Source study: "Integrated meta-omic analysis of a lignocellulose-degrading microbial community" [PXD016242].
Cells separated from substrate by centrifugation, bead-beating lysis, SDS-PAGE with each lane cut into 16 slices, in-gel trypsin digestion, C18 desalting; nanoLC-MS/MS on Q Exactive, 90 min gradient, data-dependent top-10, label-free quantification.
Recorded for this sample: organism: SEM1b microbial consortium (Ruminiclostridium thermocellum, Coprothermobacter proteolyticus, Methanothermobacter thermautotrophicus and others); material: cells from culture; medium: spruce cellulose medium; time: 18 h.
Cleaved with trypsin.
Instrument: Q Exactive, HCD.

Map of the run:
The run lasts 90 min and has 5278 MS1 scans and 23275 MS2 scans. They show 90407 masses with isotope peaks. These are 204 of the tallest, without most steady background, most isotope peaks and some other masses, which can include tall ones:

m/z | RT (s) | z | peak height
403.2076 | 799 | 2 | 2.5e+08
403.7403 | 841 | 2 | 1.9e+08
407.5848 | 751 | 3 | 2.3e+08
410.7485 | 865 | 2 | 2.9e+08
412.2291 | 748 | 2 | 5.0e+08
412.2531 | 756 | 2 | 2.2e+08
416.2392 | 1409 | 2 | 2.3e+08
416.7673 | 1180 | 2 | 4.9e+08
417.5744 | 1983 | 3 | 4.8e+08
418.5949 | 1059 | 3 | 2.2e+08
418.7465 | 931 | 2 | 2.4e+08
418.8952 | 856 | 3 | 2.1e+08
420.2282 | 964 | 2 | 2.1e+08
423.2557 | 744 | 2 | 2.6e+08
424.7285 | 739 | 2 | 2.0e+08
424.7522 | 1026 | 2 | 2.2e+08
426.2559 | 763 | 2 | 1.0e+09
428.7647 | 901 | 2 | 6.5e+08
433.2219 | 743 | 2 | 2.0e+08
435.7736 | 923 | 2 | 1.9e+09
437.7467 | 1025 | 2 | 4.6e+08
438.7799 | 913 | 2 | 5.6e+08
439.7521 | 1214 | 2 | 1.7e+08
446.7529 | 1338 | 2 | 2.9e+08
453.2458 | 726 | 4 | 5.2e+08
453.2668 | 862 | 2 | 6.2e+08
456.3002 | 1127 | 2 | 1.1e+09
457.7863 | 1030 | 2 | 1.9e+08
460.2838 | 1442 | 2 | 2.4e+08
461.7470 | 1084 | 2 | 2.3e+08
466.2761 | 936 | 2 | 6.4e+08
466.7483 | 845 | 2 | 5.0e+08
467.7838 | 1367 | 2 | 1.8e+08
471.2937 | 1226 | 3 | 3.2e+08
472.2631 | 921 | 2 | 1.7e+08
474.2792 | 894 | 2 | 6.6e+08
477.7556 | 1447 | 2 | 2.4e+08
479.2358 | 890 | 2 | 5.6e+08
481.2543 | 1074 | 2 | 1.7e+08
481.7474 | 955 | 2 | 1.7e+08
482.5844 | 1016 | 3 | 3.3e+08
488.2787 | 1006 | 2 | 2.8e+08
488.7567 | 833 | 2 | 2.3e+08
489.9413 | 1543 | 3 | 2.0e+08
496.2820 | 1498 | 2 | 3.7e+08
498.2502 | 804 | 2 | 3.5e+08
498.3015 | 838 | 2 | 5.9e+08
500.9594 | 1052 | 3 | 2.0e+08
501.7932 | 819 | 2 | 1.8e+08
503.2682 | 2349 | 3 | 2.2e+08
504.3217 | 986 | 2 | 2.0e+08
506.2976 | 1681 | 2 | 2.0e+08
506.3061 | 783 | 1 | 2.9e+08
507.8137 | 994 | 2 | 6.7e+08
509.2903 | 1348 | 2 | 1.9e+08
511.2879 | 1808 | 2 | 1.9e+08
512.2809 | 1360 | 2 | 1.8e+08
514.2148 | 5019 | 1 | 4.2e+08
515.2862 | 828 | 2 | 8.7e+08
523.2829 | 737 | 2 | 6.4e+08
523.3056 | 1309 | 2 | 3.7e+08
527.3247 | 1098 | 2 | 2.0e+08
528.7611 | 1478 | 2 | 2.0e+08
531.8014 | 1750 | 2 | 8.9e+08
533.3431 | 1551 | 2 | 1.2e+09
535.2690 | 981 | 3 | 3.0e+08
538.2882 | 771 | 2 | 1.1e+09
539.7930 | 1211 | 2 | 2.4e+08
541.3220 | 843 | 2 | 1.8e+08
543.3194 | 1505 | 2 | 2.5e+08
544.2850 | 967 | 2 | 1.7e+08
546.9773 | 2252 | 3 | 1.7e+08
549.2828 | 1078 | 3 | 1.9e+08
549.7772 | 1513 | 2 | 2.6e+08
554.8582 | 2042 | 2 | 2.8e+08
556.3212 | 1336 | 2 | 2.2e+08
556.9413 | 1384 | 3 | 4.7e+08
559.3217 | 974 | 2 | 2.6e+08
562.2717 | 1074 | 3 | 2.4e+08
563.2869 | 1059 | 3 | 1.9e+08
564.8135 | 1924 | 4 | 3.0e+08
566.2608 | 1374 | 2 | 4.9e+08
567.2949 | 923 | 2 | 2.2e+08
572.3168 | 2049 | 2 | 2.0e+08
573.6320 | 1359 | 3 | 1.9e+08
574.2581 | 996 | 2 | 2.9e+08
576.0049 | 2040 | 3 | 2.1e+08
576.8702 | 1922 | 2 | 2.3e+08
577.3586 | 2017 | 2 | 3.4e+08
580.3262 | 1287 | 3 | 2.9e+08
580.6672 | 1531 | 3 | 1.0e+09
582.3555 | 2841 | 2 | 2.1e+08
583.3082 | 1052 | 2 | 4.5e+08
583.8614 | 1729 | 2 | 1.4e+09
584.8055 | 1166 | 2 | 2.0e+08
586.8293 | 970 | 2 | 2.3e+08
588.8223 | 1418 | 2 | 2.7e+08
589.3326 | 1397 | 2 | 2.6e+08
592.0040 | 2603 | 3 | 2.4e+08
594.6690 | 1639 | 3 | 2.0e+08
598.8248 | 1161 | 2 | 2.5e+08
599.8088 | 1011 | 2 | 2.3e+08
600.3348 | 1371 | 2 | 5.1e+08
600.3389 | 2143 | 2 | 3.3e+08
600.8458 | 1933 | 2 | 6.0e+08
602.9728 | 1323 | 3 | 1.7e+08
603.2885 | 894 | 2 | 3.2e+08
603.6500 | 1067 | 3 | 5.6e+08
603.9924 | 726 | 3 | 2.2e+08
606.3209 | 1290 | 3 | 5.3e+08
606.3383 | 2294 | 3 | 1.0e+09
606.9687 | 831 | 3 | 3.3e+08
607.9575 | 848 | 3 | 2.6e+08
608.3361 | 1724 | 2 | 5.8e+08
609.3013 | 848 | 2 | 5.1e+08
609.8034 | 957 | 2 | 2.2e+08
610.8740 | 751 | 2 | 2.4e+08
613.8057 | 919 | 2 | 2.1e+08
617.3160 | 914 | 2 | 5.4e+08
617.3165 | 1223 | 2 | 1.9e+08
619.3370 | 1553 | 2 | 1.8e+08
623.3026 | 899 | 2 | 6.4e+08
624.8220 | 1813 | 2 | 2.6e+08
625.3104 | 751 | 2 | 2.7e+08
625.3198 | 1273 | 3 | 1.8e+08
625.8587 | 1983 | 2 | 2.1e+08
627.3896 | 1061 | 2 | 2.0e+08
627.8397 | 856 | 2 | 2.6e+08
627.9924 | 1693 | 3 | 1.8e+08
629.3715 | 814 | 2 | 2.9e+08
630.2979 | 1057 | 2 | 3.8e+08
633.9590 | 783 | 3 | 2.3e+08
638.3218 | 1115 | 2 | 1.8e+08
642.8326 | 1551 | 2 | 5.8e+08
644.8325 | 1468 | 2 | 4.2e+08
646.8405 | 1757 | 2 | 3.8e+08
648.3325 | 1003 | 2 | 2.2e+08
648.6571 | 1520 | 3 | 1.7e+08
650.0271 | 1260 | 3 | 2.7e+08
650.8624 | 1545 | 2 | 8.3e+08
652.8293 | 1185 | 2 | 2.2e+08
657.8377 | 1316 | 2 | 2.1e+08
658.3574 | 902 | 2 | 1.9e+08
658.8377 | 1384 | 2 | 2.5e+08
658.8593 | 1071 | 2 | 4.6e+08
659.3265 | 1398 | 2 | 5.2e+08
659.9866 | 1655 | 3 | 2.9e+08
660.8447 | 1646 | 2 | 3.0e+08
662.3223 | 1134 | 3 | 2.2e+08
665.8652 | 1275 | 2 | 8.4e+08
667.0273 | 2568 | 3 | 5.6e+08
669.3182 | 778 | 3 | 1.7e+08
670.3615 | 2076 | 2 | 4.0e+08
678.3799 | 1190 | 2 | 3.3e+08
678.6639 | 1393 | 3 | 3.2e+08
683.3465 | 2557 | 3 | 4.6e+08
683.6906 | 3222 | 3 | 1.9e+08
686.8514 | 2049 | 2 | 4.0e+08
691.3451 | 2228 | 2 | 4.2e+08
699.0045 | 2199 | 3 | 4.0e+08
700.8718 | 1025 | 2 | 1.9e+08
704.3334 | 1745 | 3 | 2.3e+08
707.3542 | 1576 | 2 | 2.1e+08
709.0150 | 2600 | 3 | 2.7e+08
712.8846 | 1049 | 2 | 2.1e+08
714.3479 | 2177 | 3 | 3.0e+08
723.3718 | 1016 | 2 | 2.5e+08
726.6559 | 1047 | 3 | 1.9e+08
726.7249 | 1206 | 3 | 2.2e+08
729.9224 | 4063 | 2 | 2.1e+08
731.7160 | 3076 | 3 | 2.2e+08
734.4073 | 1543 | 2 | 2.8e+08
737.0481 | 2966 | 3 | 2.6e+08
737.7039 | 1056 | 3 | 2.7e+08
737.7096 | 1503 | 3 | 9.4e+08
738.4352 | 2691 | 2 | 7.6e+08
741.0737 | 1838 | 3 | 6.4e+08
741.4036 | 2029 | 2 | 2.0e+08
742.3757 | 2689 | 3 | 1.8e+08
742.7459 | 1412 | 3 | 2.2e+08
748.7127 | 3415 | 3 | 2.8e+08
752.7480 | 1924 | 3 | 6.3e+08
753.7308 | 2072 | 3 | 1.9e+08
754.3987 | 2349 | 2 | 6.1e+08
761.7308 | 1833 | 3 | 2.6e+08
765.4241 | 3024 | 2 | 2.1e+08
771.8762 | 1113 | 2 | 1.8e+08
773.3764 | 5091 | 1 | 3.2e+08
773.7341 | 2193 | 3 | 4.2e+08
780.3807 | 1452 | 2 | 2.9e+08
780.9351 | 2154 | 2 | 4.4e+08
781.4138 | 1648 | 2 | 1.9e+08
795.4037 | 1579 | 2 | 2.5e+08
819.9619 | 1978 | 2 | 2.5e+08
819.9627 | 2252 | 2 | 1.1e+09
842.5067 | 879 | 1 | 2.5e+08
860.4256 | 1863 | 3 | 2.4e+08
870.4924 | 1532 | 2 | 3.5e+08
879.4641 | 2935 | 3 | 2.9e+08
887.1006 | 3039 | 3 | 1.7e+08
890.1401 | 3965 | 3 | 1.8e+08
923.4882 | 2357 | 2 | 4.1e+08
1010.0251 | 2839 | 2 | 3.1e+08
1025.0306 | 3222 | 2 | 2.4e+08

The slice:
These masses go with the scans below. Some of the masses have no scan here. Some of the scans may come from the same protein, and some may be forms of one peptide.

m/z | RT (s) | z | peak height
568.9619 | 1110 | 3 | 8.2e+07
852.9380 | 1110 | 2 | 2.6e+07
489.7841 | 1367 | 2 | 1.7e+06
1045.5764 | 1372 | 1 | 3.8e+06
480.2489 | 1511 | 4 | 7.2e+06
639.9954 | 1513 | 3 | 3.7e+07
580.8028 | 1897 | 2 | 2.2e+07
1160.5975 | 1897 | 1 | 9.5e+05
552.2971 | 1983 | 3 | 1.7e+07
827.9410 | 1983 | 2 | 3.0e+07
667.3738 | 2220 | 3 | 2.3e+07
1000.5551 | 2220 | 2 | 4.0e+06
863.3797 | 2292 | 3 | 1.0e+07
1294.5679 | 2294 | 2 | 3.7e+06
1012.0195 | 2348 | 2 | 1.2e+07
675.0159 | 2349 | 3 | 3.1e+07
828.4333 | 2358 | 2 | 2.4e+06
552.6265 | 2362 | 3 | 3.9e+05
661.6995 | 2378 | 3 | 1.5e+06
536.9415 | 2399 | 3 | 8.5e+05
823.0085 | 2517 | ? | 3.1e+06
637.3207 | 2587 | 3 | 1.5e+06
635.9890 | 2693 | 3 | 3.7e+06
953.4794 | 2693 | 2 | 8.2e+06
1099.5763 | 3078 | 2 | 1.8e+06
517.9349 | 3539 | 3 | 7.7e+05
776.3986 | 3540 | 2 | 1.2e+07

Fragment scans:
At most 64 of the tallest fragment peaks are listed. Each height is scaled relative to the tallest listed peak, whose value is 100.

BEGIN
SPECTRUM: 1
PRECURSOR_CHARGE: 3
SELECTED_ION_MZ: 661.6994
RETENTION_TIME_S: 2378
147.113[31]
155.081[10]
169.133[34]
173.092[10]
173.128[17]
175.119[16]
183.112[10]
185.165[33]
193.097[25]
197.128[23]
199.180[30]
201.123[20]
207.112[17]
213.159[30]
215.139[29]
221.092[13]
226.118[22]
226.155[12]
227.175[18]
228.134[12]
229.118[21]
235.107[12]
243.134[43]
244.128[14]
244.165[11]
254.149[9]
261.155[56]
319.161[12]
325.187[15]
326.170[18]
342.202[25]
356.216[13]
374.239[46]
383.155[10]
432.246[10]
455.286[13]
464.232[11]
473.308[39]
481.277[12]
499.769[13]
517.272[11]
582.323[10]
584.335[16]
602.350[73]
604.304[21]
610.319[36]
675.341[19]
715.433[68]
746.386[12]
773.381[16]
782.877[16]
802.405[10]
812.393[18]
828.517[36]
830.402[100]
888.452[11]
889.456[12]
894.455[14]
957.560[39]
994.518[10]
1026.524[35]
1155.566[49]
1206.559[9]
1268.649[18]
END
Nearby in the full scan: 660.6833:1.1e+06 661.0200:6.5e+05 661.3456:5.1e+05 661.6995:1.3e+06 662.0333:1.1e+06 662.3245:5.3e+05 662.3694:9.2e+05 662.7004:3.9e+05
Candidates:
* KVN[-17.0265]GVEYGPVELIEVLNK 70%
Protein: Argininosuccinate synthase (argG, A3DBU1, Acetivibrio thermocellus), if the peptide is right
Labelled peaks: y1 (147.113), GP internal (155.081), PV-28 internal (169.133), VL-28 internal (185.165), YG-28 internal (193.097), PV internal (197.128), LI-28 internal (199.180), VE-28 internal (201.123), VL internal (213.159), EL-28 internal (215.139), YG internal (221.092), LI internal (227.175), LN internal (228.134), VE internal (229.118), EL internal (243.134), y2-17 (244.128), GPV internal (254.149), y2 (261.155), b3 (325.187), PVE internal (326.170), VEL internal (342.202), ELI internal (356.216), y3 (374.239), N[-17.0265]GVE internal (383.155), VELI internal (455.286), b9(2+) (464.232), y4 (473.308), b5 (481.277), a6 (582.323), y5-18 (584.335), y5 (602.350), b6 (610.319), y6 (715.433), b7 (773.381), a8 (802.405), b8-18 (812.393), y7 (828.517), b8 (830.402), y8 (957.560), b10 (1026.524), b11 (1155.566), b12 (1268.649)

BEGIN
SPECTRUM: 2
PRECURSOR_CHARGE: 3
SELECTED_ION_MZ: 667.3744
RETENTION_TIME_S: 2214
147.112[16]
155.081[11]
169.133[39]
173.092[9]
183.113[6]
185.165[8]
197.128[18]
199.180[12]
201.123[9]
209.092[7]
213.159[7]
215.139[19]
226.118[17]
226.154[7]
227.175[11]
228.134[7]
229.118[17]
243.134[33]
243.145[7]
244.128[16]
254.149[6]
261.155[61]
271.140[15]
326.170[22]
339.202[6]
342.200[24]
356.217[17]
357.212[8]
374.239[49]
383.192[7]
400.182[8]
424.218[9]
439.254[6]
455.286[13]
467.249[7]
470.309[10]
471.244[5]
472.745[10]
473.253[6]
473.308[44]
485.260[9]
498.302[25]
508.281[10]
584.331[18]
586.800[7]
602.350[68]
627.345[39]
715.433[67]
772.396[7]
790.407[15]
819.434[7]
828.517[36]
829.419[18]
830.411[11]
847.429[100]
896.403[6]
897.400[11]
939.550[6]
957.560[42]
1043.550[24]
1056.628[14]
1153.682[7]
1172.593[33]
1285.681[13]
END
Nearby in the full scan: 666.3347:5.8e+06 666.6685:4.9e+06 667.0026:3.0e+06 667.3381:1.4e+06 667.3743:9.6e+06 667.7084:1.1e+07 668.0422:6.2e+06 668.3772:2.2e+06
Candidates:
* KVNGVEYGPVELIEVLNK 99%
Protein: Argininosuccinate synthase (argG, A3DBU1, Acetivibrio thermocellus)
Labelled peaks: y1 (147.112), GP internal (155.081), PV-28 internal (169.133), VL-28 internal (185.165), PV internal (197.128), LI-28 internal (199.180), VE-28 internal (201.123), VL internal (213.159), EL-28 internal (215.139), LI internal (227.175), LN internal (228.134), VE internal (229.118), EL internal (243.134), y2-18 (243.145), y2-17 (244.128), GPV internal (254.149), y2 (261.155), VNG internal (271.140), PVE internal (326.170), VEL internal (342.200), ELI internal (356.217), y3-17 (357.212), y3 (374.239), GPVE internal (383.192), NGVE internal (400.182), b8(2+) (424.218), PVEL internal (439.254), VELI internal (455.286), a5 (470.309), b9(2+) (472.745), y4 (473.308), ELIE internal (485.260), b5 (498.302), b11(2+) (586.800), y5 (602.350), b6 (627.345), y6 (715.433), b7-18 (772.396), b7 (790.407), a8 (819.434), y7 (828.517), b8-18 (829.419), b8 (847.429), y8-18 (939.550), y8 (957.560), b10 (1043.550), y9 (1056.628), y10 (1153.682), b11 (1172.593), b12 (1285.681)

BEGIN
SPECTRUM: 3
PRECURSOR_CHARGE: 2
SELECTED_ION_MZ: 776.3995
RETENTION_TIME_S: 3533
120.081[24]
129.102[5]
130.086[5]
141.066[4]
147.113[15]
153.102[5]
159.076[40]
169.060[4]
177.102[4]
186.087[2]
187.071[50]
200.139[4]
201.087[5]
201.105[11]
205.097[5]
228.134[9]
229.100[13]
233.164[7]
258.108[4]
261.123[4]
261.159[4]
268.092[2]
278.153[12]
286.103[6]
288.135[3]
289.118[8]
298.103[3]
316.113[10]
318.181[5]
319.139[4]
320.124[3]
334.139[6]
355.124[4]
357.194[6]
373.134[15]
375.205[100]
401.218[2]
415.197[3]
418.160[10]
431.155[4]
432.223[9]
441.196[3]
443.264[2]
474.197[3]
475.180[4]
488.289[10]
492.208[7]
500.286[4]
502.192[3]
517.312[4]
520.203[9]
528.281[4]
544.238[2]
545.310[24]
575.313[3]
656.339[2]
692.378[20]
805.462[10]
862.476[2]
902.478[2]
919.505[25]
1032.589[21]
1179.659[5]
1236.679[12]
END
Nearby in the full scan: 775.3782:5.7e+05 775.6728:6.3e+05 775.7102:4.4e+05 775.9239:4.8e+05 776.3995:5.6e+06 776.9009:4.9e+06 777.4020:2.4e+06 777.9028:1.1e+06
Candidates:
* DAEGFINLFGLPMK 99%
Protein: Argininosuccinate synthase (argG, A3DBU1, Acetivibrio thermocellus)
Labelled peaks: F immonium (120.081), y1-18 (129.102), y1-17 (130.086), y1 (147.113), a2 (159.076), b2-18 (169.060), GF-28 internal (177.102), b2 (187.071), IN-28 internal (200.139), AE internal (201.087), PM-28 internal (201.105), GF internal (205.097), IN internal (228.134), PM internal (229.100), FI-28 internal (233.164), AEG internal (258.108), y2-17 (261.123), FI internal (261.159), y2 (278.153), b3-18 (298.103), b3 (316.113), GFI internal (318.181), EGF internal (334.139), b4-18 (355.124), y3-18 (357.194), b4 (373.134), y3 (375.205), GFIN internal (432.223), y4 (488.289), a5 (492.208), b5-18 (502.192), b5 (520.203), y5-17 (528.281), y5 (545.310), y6 (692.378), y7 (805.462), y8-17 (902.478), y8 (919.505), y9 (1032.589), y10 (1179.659), y11 (1236.679)

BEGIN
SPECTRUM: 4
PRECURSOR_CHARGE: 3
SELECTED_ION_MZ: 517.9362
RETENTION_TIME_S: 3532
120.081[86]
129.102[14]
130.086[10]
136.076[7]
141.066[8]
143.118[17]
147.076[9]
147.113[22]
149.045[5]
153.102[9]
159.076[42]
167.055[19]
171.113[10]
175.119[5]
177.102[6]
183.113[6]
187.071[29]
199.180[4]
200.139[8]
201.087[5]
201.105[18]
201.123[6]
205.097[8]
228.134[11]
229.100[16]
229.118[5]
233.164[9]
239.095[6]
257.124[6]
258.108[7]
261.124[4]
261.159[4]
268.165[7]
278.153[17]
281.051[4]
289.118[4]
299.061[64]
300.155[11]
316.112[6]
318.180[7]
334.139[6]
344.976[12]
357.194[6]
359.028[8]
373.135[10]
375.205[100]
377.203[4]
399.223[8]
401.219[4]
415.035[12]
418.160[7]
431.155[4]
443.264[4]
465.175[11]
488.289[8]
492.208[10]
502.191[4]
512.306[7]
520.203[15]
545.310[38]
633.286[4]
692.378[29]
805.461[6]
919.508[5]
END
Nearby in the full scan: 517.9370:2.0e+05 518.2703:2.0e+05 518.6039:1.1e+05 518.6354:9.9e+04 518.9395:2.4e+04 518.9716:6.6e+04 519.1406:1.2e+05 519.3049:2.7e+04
The same neutral mass as scan 3, in a different charge state and at about the same time. The peaks in common include scan 3's y1, y2, y3, y4, y5, y6, y7 and y8.
Candidates:
* DAEGFINLFGLPMK 99%
Protein: Argininosuccinate synthase (argG, A3DBU1, Acetivibrio thermocellus)
Labelled peaks: F immonium (120.081), y1-18 (129.102), y1-17 (130.086), GL-28 internal (143.118), y1 (147.113), a2 (159.076), GL internal (171.113), GF-28 internal (177.102), b2 (187.071), IN-28 internal (200.139), AE internal (201.087), PM-28 internal (201.105), GF internal (205.097), IN internal (228.134), PM internal (229.100), FI-28 internal (233.164), AEG internal (258.108), y2-17 (261.124), FI internal (261.159), GLP internal (268.165), y2 (278.153), b3 (316.112), GFI internal (318.180), EGF internal (334.139), y3-18 (357.194), b4 (373.135), y3 (375.205), y4 (488.289), a5 (492.208), b5-18 (502.191), b5 (520.203), y5 (545.310), b6 (633.286), y6 (692.378), y7 (805.461), y8 (919.508)

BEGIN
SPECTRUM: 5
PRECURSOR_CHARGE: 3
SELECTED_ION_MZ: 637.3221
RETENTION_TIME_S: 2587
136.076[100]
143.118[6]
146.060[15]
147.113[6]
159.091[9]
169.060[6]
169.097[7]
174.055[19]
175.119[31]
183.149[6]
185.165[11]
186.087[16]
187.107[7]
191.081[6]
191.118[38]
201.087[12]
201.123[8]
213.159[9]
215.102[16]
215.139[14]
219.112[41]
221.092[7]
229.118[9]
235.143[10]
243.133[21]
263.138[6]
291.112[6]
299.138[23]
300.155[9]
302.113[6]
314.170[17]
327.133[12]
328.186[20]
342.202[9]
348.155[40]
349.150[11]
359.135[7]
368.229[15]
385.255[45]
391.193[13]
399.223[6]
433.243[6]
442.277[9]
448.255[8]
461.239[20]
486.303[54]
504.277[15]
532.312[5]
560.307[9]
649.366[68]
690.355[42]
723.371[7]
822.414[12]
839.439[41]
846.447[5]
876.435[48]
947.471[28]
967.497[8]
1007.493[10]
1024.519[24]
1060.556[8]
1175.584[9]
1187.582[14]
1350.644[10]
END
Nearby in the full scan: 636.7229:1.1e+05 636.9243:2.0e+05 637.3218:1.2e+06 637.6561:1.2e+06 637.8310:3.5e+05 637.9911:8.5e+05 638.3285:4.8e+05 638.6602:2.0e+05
Candidates:
* FAELVYYGQW[+3.9949]YTPLR 90%
Protein: Argininosuccinate synthase (argG, A3DBU1, Acetivibrio thermocellus)
Labelled peaks: Y immonium (136.076), W immonium (159.091), y1 (175.119), LV-28 internal (185.165), GQ internal (186.087), a2 (191.118), AE internal (201.087), LV internal (213.159), EL-28 internal (215.139), b2 (219.112), YG internal (221.092), y4-17(2+) (235.143), EL internal (243.133), VY internal (263.138), YY-28 internal (299.138), AEL internal (314.170), YY internal (327.133), ELV internal (342.202), b3 (348.155), YGQ internal (349.150), y3-17 (368.229), y3 (385.255), a4 (433.243), b4 (461.239), y4 (486.303), a5 (532.312), b5 (560.307), y5 (649.366), b6 (723.371), y6-17 (822.414), y6 (839.439), y7 (967.497), y8-17 (1007.493), y8 (1024.519), y9 (1187.582), y10 (1350.644)

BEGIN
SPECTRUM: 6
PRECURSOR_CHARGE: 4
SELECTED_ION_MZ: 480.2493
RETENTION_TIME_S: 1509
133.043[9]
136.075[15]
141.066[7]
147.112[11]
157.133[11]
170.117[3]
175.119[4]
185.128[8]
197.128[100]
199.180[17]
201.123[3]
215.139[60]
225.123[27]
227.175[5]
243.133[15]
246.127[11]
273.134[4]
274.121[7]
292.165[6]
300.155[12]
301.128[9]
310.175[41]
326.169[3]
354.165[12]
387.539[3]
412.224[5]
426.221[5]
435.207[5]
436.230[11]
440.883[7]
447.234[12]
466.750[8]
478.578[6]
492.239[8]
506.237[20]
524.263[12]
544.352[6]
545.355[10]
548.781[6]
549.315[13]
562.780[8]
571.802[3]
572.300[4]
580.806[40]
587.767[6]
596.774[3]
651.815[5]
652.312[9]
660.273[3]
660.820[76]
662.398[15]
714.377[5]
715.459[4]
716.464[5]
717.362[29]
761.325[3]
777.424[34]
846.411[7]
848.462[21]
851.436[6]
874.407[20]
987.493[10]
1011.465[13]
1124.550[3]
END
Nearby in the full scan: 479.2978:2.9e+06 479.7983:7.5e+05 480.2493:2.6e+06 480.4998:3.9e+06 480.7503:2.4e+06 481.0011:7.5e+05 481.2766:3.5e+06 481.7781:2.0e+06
Candidates:
* ELELLC[+57.0215]LDRDTLHYK 99%
Protein: Argininosuccinate synthase (argG, A3DBU1, Acetivibrio thermocellus)
Labelled peaks: C(cam) immonium (133.043), Y immonium (136.075), y1 (147.112), LL-28 internal (199.180), a2 (215.139), b2-18 (225.123), LL internal (227.175), b2 (243.133), LC[+57.0215]-28 internal (246.127), HY-28 internal (273.134), LC[+57.0215] internal (274.121), y2-18 (292.165), HY internal (301.128), y2 (310.175), b3-18 (354.165), y9(3+) (387.539), y10(3+) (440.883), y3 (447.234), y7(2+) (466.750), y11(3+) (478.578), y8(2+) (524.263), y9(2+) (580.806), y10-18(2+) (651.815), y10-17(2+) (652.312), y10(2+) (660.820), y11(2+) (717.362)

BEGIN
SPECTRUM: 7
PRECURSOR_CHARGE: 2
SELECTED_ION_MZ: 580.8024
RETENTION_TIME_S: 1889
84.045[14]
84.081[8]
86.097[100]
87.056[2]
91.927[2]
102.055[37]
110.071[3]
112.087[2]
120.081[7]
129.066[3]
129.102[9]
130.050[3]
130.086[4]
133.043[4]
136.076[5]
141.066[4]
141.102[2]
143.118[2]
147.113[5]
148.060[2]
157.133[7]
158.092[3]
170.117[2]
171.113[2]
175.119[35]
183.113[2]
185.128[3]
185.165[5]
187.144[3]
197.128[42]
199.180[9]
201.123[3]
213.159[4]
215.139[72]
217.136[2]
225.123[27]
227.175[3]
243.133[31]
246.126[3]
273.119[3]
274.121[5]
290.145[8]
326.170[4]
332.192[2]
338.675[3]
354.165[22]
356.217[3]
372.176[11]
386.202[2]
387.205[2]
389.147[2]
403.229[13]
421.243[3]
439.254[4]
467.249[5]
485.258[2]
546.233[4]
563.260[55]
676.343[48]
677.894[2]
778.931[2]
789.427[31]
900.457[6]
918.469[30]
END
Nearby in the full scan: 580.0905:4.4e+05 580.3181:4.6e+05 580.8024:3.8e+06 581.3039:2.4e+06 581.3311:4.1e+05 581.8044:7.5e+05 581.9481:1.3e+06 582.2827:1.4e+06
Candidates:
* ELELLC[+57.0215]LDR 99%
Protein: Argininosuccinate synthase (argG, A3DBU1, Acetivibrio thermocellus)
Labelled peaks: E-18 immonium (84.045), L/I immonium (86.097), a1 (102.055), R-17 immonium (112.087), C(cam) immonium (133.043), y1-17 (158.092), y1 (175.119), LL-28 internal (199.180), a2 (215.139), b2-18 (225.123), LL internal (227.175), b2 (243.133), LC[+57.0215]-28 internal (246.126), y2-17 (273.119), LC[+57.0215] internal (274.121), y2 (290.145), y5(2+) (338.675), b3-18 (354.165), LEL internal (356.217), b3 (372.176), y3-17 (386.202), LLC[+57.0215] internal (387.205), C[+57.0215]LD internal (389.147), y3 (403.229), b4-18 (467.249), b4 (485.258), y4-17 (546.233), y4 (563.260), y5 (676.343), y6 (789.427), y7-18 (900.457), y7 (918.469)

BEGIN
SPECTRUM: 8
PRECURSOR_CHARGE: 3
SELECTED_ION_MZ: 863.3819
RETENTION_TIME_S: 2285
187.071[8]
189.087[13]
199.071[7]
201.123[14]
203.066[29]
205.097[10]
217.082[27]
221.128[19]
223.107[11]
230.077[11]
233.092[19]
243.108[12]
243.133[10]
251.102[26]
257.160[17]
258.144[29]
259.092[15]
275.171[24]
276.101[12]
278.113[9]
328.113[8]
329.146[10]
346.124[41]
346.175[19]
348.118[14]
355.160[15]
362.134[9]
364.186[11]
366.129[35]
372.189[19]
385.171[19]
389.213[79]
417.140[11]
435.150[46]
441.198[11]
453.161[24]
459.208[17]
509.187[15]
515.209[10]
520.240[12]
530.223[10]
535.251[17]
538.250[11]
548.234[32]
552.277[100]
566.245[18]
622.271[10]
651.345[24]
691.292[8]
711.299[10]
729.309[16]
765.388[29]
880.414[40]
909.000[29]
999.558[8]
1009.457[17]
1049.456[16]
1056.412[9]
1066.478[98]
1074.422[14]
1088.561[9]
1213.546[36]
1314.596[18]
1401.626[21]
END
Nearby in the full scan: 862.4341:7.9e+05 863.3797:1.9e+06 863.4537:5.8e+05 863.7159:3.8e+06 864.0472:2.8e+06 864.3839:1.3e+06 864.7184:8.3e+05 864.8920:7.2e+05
Candidates:
* SDYSLYSEELSTFGEDNVYNQK 99%
Protein: Argininosuccinate synthase (argG, A3DBU1, Acetivibrio thermocellus)
Labelled peaks: GE internal (187.071), ST internal (189.087), SE-18 internal (199.071), SL internal (201.123), b2 (203.066), FG internal (205.097), SE internal (217.082), YS-28 internal (223.107), DN internal (230.077), YS-18 internal (233.092), NQ internal (243.108), EL internal (243.133), YS internal (251.102), y2-18 (257.160), y2-17 (258.144), EE internal (259.092), y2 (275.171), YN internal (278.113), SEE-18 internal (328.113), DNV internal (329.146), SEE internal (346.124), YSL-18 internal (346.175), b3-18 (348.118), YSL internal (364.186), b3 (366.129), y3-17 (372.189), y3 (389.213), b4-18 (435.150), b4 (453.161), SEEL internal (459.208), YSEE internal (509.187), y4-17 (535.251), a5 (538.250), b5-18 (548.234), y4 (552.277), b5 (566.245), y5 (651.345), b6-18 (711.299), b6 (729.309), y6 (765.388), y7 (880.414), y8 (1009.457), y9-17 (1049.456), b9-18 (1056.412), y9 (1066.478), b9 (1074.422), y10 (1213.546), y11 (1314.596), y12 (1401.626)

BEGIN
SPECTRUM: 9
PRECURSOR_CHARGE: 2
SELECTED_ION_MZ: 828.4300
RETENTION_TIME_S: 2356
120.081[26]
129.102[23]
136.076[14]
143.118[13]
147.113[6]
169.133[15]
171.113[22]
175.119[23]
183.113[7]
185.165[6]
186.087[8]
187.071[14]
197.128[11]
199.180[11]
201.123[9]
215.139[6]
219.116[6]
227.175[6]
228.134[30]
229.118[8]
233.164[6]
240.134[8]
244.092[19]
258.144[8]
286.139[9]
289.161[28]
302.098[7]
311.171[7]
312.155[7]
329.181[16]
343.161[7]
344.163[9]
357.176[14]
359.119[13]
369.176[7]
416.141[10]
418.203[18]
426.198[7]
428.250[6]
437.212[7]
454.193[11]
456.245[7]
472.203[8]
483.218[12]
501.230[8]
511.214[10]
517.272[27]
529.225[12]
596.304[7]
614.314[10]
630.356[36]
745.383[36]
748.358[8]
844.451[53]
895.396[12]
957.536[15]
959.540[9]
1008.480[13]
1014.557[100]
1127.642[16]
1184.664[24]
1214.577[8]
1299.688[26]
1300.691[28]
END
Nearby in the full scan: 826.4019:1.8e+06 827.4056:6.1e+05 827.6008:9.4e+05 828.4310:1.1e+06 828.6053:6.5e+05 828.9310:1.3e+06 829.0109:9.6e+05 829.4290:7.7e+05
Candidates:
* IGGEN[+0.9840]GIGIVDIVENR 90%
* IGGEN[+0.9840]GIGIVDLVENR 10%
Protein: Argininosuccinate synthase (argG, A3DBU1, Acetivibrio thermocellus)
Labelled peaks (best match): a2 (143.118), b2 (171.113), y1 (175.119), GE internal (187.071), DI-28 internal (201.123), b3 (228.134), DI internal (229.118), EN internal (244.092), N[+0.9840]GI internal (286.139), y2 (289.161), GEN[+0.9840] internal (302.098), a4 (329.181), VEN internal (343.161), b4 (357.176), GGEN[+0.9840] internal (359.119), y3 (418.203), b5-18 (454.193), IVEN internal (456.245), b5 (472.203), a6 (501.230), b6-18 (511.214), y4 (517.272), b6 (529.225), y5 (630.356), y6 (745.383), y7 (844.451), y8 (957.536), y9 (1014.557), y10 (1127.642), y11 (1184.664), y12 (1299.688), y12 13C (1300.691)

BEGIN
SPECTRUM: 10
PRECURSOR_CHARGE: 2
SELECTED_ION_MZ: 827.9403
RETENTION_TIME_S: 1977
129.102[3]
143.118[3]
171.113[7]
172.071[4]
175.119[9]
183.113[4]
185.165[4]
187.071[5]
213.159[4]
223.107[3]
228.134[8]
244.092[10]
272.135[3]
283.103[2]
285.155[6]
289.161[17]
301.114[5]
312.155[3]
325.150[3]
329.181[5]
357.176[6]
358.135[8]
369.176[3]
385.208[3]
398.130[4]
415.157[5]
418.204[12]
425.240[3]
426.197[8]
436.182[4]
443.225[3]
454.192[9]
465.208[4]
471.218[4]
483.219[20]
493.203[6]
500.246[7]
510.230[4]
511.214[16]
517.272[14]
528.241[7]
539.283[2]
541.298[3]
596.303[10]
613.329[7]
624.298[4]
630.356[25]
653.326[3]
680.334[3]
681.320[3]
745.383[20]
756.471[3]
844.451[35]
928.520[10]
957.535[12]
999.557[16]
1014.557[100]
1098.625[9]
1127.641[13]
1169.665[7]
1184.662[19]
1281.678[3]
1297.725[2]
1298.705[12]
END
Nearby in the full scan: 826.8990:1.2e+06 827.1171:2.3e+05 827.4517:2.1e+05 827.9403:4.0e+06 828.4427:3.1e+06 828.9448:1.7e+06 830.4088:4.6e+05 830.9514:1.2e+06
Relative to scan 9, the neutral mass is about 0.98 Da lighter. The peaks in common include scan 9's y4, y5, y6, y7, y8, y9, y10 and y11. Shifted by that mass: that scan's b5 to 471.218, b6 to 528.241, y12 to 1298.705.
Candidates:
* IGGENGIGIVDIVENR 80%
* IGGENGIGIVDLVENR 20%
Protein: Argininosuccinate synthase (argG, A3DBU1, Acetivibrio thermocellus)
Labelled peaks (best match): a2 (143.118), b2 (171.113), NG internal (172.071), y1 (175.119), IV-28 internal (185.165), GE internal (187.071), IV internal (213.159), b3 (228.134), EN internal (244.092), y2-17 (272.135), GEN-18 internal (283.103), NGI internal (285.155), y2 (289.161), GEN internal (301.114), a4 (329.181), b4 (357.176), GGEN internal (358.135), GIVD internal (385.208), y3 (418.204), a5 (443.225), b5-17 (454.192), b5 (471.218), y4-17 (500.246), b6-18 (510.230), b6-17 (511.214), y4 (517.272), b6 (528.241), y5-17 (613.329), b7-17 (624.298), y5 (630.356), b8-18 (680.334), b8-17 (681.320), y6 (745.383), y7 (844.451), y8 (957.535), y9 (1014.557), y10 (1127.641), y11 (1184.662), y12-17 (1281.678), y12 (1298.705)

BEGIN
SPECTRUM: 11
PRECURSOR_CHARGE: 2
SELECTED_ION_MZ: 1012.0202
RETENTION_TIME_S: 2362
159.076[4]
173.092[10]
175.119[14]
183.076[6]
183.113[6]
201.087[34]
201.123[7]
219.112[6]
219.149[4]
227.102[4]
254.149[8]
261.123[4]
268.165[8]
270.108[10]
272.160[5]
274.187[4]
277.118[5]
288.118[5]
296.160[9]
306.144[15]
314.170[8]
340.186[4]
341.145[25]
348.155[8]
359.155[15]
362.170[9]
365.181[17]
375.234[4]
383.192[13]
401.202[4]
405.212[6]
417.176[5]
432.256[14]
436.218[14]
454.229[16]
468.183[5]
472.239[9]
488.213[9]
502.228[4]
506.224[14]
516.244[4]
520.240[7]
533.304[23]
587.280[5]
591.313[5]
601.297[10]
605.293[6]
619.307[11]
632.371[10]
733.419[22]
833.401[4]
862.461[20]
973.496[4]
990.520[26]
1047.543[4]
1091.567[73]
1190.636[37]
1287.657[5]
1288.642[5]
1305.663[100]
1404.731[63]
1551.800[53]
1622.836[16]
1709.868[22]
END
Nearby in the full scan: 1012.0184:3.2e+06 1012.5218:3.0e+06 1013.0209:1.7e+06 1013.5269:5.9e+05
Candidates:
* EAISAFVDVTQETVTGTVR 99%
Protein: Argininosuccinate synthase (argG, A3DBU1, Acetivibrio thermocellus)
Labelled peaks: SA internal (159.076), a2 (173.092), y1 (175.119), b2-18 (183.076), IS-18 internal (183.113), b2 (201.087), IS internal (201.123), AF internal (219.112), AIS-18 internal (254.149), AIS internal (272.160), y2 (274.187), b3-18 (296.160), SAF internal (306.144), b3 (314.170), TQE-18 internal (341.145), TQE internal (359.155), FVD internal (362.170), y3 (375.234), b4-18 (383.192), b4 (401.202), SAFV internal (405.212), y4 (432.256), b5-18 (454.229), b5 (472.239), y5 (533.304), a6 (591.313), b6-18 (601.297), b6 (619.307), y6 (632.371), y7 (733.419), b8 (833.401), y8 (862.461), y9-17 (973.496), y9 (990.520), y10 (1091.567), y11 (1190.636), y12-18 (1287.657), y12-17 (1288.642), y12 (1305.663), y13 (1404.731), y14 (1551.800), y15 (1622.836), y16 (1709.868)

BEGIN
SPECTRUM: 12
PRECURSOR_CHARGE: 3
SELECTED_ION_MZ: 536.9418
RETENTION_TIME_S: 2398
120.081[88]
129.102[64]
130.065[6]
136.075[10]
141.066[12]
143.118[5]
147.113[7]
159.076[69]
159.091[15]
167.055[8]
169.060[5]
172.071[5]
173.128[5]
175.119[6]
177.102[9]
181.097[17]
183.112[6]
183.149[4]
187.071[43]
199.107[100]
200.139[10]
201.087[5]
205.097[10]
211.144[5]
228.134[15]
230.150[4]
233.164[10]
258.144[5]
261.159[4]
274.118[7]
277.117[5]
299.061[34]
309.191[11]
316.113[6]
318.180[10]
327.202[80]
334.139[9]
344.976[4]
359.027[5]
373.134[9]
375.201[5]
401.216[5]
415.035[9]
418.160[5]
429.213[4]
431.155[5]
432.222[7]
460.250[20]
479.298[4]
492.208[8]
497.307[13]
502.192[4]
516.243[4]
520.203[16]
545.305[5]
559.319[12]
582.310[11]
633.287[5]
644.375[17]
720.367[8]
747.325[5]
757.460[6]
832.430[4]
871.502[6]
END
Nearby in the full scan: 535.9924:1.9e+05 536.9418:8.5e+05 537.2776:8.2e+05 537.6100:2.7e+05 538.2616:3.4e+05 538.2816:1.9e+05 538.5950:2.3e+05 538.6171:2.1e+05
Compared with scan 4, this peptide measures about 57.02 Da heavier. Shared peaks include scan 4's b2, b3, b4, b5, b6 and y1. Shifted by that mass: scan 4's y3 to 432.222, y4 to 545.305.
Candidates:
* DAEGFINLFGLPM[+57.0215]K 70%
Protein: Argininosuccinate synthase (argG, A3DBU1, Acetivibrio thermocellus), if the peptide is right
Labelled peaks: F immonium (120.081), y1-18 (129.102), y1 (147.113), a2 (159.076), b2-18 (169.060), b2 (187.071), b3 (316.113), GFI internal (318.180), EGF internal (334.139), b4 (373.134), y6(2+) (375.201), y3 (432.222), a5 (492.208), b5-18 (502.192), b5 (520.203), y4 (545.305), b6 (633.287), b7 (747.325)

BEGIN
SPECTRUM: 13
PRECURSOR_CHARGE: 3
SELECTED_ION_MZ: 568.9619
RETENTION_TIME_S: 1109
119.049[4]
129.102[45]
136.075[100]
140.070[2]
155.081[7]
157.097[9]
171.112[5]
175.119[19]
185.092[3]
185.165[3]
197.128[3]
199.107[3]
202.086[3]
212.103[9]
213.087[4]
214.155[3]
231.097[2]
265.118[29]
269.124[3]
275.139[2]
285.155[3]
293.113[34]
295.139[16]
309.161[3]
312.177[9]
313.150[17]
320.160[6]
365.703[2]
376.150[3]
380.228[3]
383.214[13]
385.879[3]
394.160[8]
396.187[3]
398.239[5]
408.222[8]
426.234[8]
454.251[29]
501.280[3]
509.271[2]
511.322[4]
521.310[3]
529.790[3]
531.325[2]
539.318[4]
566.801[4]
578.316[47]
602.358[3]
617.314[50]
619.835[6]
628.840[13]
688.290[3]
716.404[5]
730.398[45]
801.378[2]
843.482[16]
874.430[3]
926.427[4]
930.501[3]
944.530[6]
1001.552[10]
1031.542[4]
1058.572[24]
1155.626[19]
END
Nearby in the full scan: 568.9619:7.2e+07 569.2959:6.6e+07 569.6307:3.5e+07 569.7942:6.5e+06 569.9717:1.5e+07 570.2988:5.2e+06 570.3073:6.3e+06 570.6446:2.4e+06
Candidates:
* GVYETPGGTILYAAHR 99%
Protein: Argininosuccinate synthase (argG, A3DBU1, Acetivibrio thermocellus)
Labelled peaks: a2 (129.102), Y immonium (136.075), PG internal (155.081), b2 (157.097), TP-28 internal (171.112), y1 (175.119), TP internal (199.107), PGG internal (212.103), ET-18 internal (213.087), ET internal (231.097), YE-28 internal (265.118), YE internal (293.113), y5(2+) (309.161), y2 (312.177), TPGG internal (313.150), b3 (320.160), y6(2+) (365.703), YET-18 internal (376.150), y3 (383.214), YET internal (394.160), PGGTI internal (426.234), y4 (454.251), y9(2+) (501.280), y10(2+) (529.790), PGGTIL internal (539.318), y11(2+) (578.316), y5 (617.314), y12-18(2+) (619.835), y12(2+) (628.840), y6 (730.398), y7 (843.482), y8 (944.530), y9 (1001.552), y10 (1058.572), y11 (1155.626)

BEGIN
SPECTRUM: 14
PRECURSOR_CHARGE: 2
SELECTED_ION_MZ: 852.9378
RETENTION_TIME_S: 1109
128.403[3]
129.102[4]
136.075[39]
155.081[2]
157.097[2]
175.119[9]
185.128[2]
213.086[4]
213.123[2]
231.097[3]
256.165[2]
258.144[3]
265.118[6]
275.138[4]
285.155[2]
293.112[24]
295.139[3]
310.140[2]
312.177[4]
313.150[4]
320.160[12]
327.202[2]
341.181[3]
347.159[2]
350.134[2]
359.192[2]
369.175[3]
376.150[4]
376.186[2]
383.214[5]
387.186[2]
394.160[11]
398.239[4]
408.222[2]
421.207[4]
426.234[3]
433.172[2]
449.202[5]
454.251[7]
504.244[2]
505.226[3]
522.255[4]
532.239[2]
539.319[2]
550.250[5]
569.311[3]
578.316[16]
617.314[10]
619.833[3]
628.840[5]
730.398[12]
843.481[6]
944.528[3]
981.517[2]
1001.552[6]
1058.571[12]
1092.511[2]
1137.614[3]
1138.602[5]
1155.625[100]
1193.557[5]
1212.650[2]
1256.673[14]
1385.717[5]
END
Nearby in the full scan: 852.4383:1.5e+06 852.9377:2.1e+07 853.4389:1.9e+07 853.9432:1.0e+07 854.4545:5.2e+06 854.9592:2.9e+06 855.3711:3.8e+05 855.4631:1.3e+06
Same neutral mass as scan 13, at another charge and at about the same time. Shared peaks include that scan's y6, y7, y8, y9, y10, y11, y11(2+) and y12(2+).
Candidates:
* GVYETPGGTILYAAHR 99%
Protein: Argininosuccinate synthase (argG, A3DBU1, Acetivibrio thermocellus)
Labelled peaks: a2 (129.102), Y immonium (136.075), PG internal (155.081), b2 (157.097), y1 (175.119), ET-18 internal (213.086), ET internal (231.097), YE-28 internal (265.118), YE internal (293.112), y2 (312.177), TPGG internal (313.150), b3 (320.160), YET-18 internal (376.150), y3 (383.214), YET internal (394.160), a4 (421.207), PGGTI internal (426.234), b4 (449.202), y4 (454.251), a5 (522.255), b5-18 (532.239), PGGTIL internal (539.319), b5 (550.250), y11-18(2+) (569.311), y11(2+) (578.316), y5 (617.314), y12-18(2+) (619.833), y12(2+) (628.840), y6 (730.398), y7 (843.481), y8 (944.528), y9 (1001.552), y10 (1058.571), y11-18 (1137.614), y11-17 (1138.602), y11 (1155.625), y12 (1256.673), y13 (1385.717)

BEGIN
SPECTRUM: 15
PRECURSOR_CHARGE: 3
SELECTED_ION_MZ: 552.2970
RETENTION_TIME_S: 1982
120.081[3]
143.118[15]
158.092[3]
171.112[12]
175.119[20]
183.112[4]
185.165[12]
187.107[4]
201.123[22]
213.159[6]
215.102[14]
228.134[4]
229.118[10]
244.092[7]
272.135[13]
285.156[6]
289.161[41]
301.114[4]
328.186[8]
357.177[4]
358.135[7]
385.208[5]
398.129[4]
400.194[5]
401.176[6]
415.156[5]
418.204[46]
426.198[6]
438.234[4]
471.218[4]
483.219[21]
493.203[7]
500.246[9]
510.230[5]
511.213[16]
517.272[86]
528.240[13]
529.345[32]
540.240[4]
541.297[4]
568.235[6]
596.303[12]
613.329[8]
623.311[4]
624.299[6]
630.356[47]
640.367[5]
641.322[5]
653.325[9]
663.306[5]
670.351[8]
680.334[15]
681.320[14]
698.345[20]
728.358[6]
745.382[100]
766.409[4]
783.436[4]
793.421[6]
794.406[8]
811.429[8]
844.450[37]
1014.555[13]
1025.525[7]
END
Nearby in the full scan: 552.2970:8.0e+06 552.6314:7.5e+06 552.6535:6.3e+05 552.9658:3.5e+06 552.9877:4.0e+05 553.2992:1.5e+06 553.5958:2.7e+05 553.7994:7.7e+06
Relative to scan 9, the neutral mass is about 0.98 Da lighter. The peaks in common include scan 9's y1, y2, y3, y4, y5, y6, y7 and y9. Moved by the same mass: that scan's b5 to 471.218, b6 to 528.240.
Candidates:
* IGGENGIGIVDIVENR 80%
* IGGENGIGIVDLVENR 20%
Protein: Argininosuccinate synthase (argG, A3DBU1, Acetivibrio thermocellus)
Labelled peaks (best match): a2 (143.118), y1-17 (158.092), b2 (171.112), y1 (175.119), IV-28 internal (185.165), VD-28 internal (187.107), DI-28 internal (201.123), IV internal (213.159), VD internal (215.102), b3 (228.134), DI internal (229.118), EN internal (244.092), y2-17 (272.135), NGI internal (285.156), y2 (289.161), GEN internal (301.114), IVD internal (328.186), b4 (357.177), GGEN internal (358.135), GIVD internal (385.208), y3-18 (400.194), y3-17 (401.176), y3 (418.204), b5 (471.218), y4-17 (500.246), b6-18 (510.230), b6-17 (511.213), y4 (517.272), b6 (528.240), y5-17 (613.329), b7-18 (623.311), b7-17 (624.299), y5 (630.356), b7 (641.322), a8 (670.351), b8-18 (680.334), b8-17 (681.320), b8 (698.345), y6-17 (728.358), y6 (745.382), a9 (783.436), b9-18 (793.421), b9-17 (794.406), b9 (811.429), y7 (844.450), y9 (1014.555), b11 (1025.525)

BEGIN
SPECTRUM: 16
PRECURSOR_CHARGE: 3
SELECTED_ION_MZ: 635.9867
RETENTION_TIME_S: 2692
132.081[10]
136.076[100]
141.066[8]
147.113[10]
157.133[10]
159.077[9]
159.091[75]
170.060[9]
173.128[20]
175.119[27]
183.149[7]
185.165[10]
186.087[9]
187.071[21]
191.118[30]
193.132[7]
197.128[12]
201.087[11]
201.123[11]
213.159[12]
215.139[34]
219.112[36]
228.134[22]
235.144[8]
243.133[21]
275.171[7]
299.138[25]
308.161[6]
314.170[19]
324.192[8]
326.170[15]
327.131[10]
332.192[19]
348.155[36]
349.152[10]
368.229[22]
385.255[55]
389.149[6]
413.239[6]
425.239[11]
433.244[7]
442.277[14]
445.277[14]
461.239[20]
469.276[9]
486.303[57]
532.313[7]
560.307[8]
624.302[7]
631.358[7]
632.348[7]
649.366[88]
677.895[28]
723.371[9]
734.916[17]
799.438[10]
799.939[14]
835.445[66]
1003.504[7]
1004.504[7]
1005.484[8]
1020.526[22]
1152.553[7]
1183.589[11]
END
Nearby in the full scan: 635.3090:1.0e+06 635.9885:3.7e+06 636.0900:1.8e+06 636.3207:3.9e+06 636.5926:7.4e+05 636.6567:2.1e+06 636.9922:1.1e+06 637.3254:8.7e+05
Compared with scan 5, the neutral mass is about 4.01 Da lighter. The peaks in common include scan 5's b3, b4, b5, b6, y1, y3, y4 and y5. Shifted by that mass: scan 5's y6 to 835.445, y8 to 1020.526, y9 to 1183.589.
Candidates:
* FAELVYYGQWYTPLR 99%
Protein: Argininosuccinate synthase (argG, A3DBU1, Acetivibrio thermocellus)
Labelled peaks: Y immonium (136.076), W immonium (159.091), y1 (175.119), LV-28 internal (185.165), GQ internal (186.087), a2 (191.118), y3(2+) (193.132), AE internal (201.087), LV internal (213.159), EL-28 internal (215.139), b2 (219.112), y4-17(2+) (235.144), EL internal (243.133), YY-28 internal (299.138), AEL internal (314.170), YY internal (327.131), b3 (348.155), YGQ internal (349.152), y3-17 (368.229), y3 (385.255), AELV internal (413.239), a4 (433.244), b4 (461.239), y4-17 (469.276), y4 (486.303), a5 (532.313), b5 (560.307), y5-18 (631.358), y5 (649.366), b6 (723.371), y6 (835.445), y8-17 (1003.504), y8-17 13C (1004.504), y8 (1020.526), y9 (1183.589)

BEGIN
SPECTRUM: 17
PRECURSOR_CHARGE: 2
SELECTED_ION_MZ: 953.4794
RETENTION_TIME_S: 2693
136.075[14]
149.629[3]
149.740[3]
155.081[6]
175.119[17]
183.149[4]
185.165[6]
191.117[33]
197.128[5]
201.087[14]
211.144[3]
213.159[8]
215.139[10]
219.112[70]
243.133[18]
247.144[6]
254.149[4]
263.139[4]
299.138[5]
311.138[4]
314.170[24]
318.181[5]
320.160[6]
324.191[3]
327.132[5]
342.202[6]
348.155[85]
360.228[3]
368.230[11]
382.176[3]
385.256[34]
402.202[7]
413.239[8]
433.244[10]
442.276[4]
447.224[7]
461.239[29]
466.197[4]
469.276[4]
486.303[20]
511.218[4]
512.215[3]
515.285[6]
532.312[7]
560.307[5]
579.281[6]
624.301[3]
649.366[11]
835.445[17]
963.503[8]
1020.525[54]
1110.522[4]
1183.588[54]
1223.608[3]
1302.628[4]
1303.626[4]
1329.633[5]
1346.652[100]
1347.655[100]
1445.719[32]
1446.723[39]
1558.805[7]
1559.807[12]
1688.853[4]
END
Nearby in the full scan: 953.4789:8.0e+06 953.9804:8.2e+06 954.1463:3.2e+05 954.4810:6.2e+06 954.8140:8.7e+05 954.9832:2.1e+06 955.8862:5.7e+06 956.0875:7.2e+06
Same neutral mass as scan 16, at another charge and at about the same time. The peaks in common include scan 16's b5, y1, y3, y4, y5, y6, y8 and y9.
Candidates:
* FAELVYYGQWYTPLR 99%
Protein: Argininosuccinate synthase (argG, A3DBU1, Acetivibrio thermocellus)
Labelled peaks: Y immonium (136.075), y1 (175.119), PL-28 internal (183.149), LV-28 internal (185.165), a2 (191.117), AE internal (201.087), PL internal (211.144), LV internal (213.159), EL-28 internal (215.139), b2 (219.112), EL internal (243.133), VY internal (263.139), YY-28 internal (299.138), AEL internal (314.170), a3 (320.160), ELV-18 internal (324.191), YY internal (327.132), ELV internal (342.202), b3 (348.155), y3-17 (368.230), y3 (385.256), AELV internal (413.239), a4 (433.244), b4 (461.239), y4-17 (469.276), y4 (486.303), YYGQ internal (512.215), a5 (532.312), b5 (560.307), y5 (649.366), y6 (835.445), y7 (963.503), y8 (1020.525), y9 (1183.588), y10-17 (1329.633), y10 (1346.652), y10 13C (1347.655), y11 (1445.719), y11 13C (1446.723), y12 (1558.805), y12 13C (1559.807)

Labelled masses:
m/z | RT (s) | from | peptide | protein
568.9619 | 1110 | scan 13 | GVYETPGGTILYAAHR | argG
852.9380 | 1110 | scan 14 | GVYETPGGTILYAAHR | argG
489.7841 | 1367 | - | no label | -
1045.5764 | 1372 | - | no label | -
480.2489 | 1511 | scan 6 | ELELLC[+57.0215]LDRDTLHYK | argG
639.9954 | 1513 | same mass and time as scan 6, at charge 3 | ELELLC[+57.0215]LDRDTLHYK | argG
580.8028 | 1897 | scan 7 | ELELLC[+57.0215]LDR | argG
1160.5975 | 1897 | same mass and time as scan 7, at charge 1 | ELELLC[+57.0215]LDR | argG
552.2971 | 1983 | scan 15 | IGGENGIGIVDIVENR (I or L uncertain) | argG
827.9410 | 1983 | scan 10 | IGGENGIGIVDIVENR (I or L uncertain) | argG
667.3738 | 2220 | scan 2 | KVNGVEYGPVELIEVLNK | argG
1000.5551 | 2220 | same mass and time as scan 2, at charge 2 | KVNGVEYGPVELIEVLNK | argG
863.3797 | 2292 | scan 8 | SDYSLYSEELSTFGEDNVYNQK | argG
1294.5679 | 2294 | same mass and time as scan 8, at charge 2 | SDYSLYSEELSTFGEDNVYNQK | argG
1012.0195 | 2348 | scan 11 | EAISAFVDVTQETVTGTVR | argG
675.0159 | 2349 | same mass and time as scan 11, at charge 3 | EAISAFVDVTQETVTGTVR | argG
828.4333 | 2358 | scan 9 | IGGEN[+0.9840]GIGIVDIVENR | argG
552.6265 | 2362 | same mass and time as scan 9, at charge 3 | IGGEN[+0.9840]GIGIVDIVENR | argG
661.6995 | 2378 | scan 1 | KVN[-17.0265]GVEYGPVELIEVLNK (uncertain) | argG, if the peptide is right
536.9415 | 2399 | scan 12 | DAEGFINLFGLPM[+57.0215]K (uncertain) | argG, if the peptide is right
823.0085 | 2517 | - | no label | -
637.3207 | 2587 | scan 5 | FAELVYYGQW[+3.9949]YTPLR | argG
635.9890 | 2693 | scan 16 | FAELVYYGQWYTPLR | argG
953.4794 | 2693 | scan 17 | FAELVYYGQWYTPLR | argG
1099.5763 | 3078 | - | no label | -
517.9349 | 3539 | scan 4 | DAEGFINLFGLPMK | argG
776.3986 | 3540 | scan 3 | DAEGFINLFGLPMK | argG

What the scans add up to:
- Scans 2, 3, 4, 5, 6, 7, 8, 9, 10, 11, 13, 14, 15, 16 and 17: 9 peptides of Argininosuccinate synthase (argG, A3DBU1, Acetivibrio thermocellus). These scans cover residues 232-265, 273-303, 310-343 and 358-393 of its 405 residues. Scans 1 and 12 may belong here too.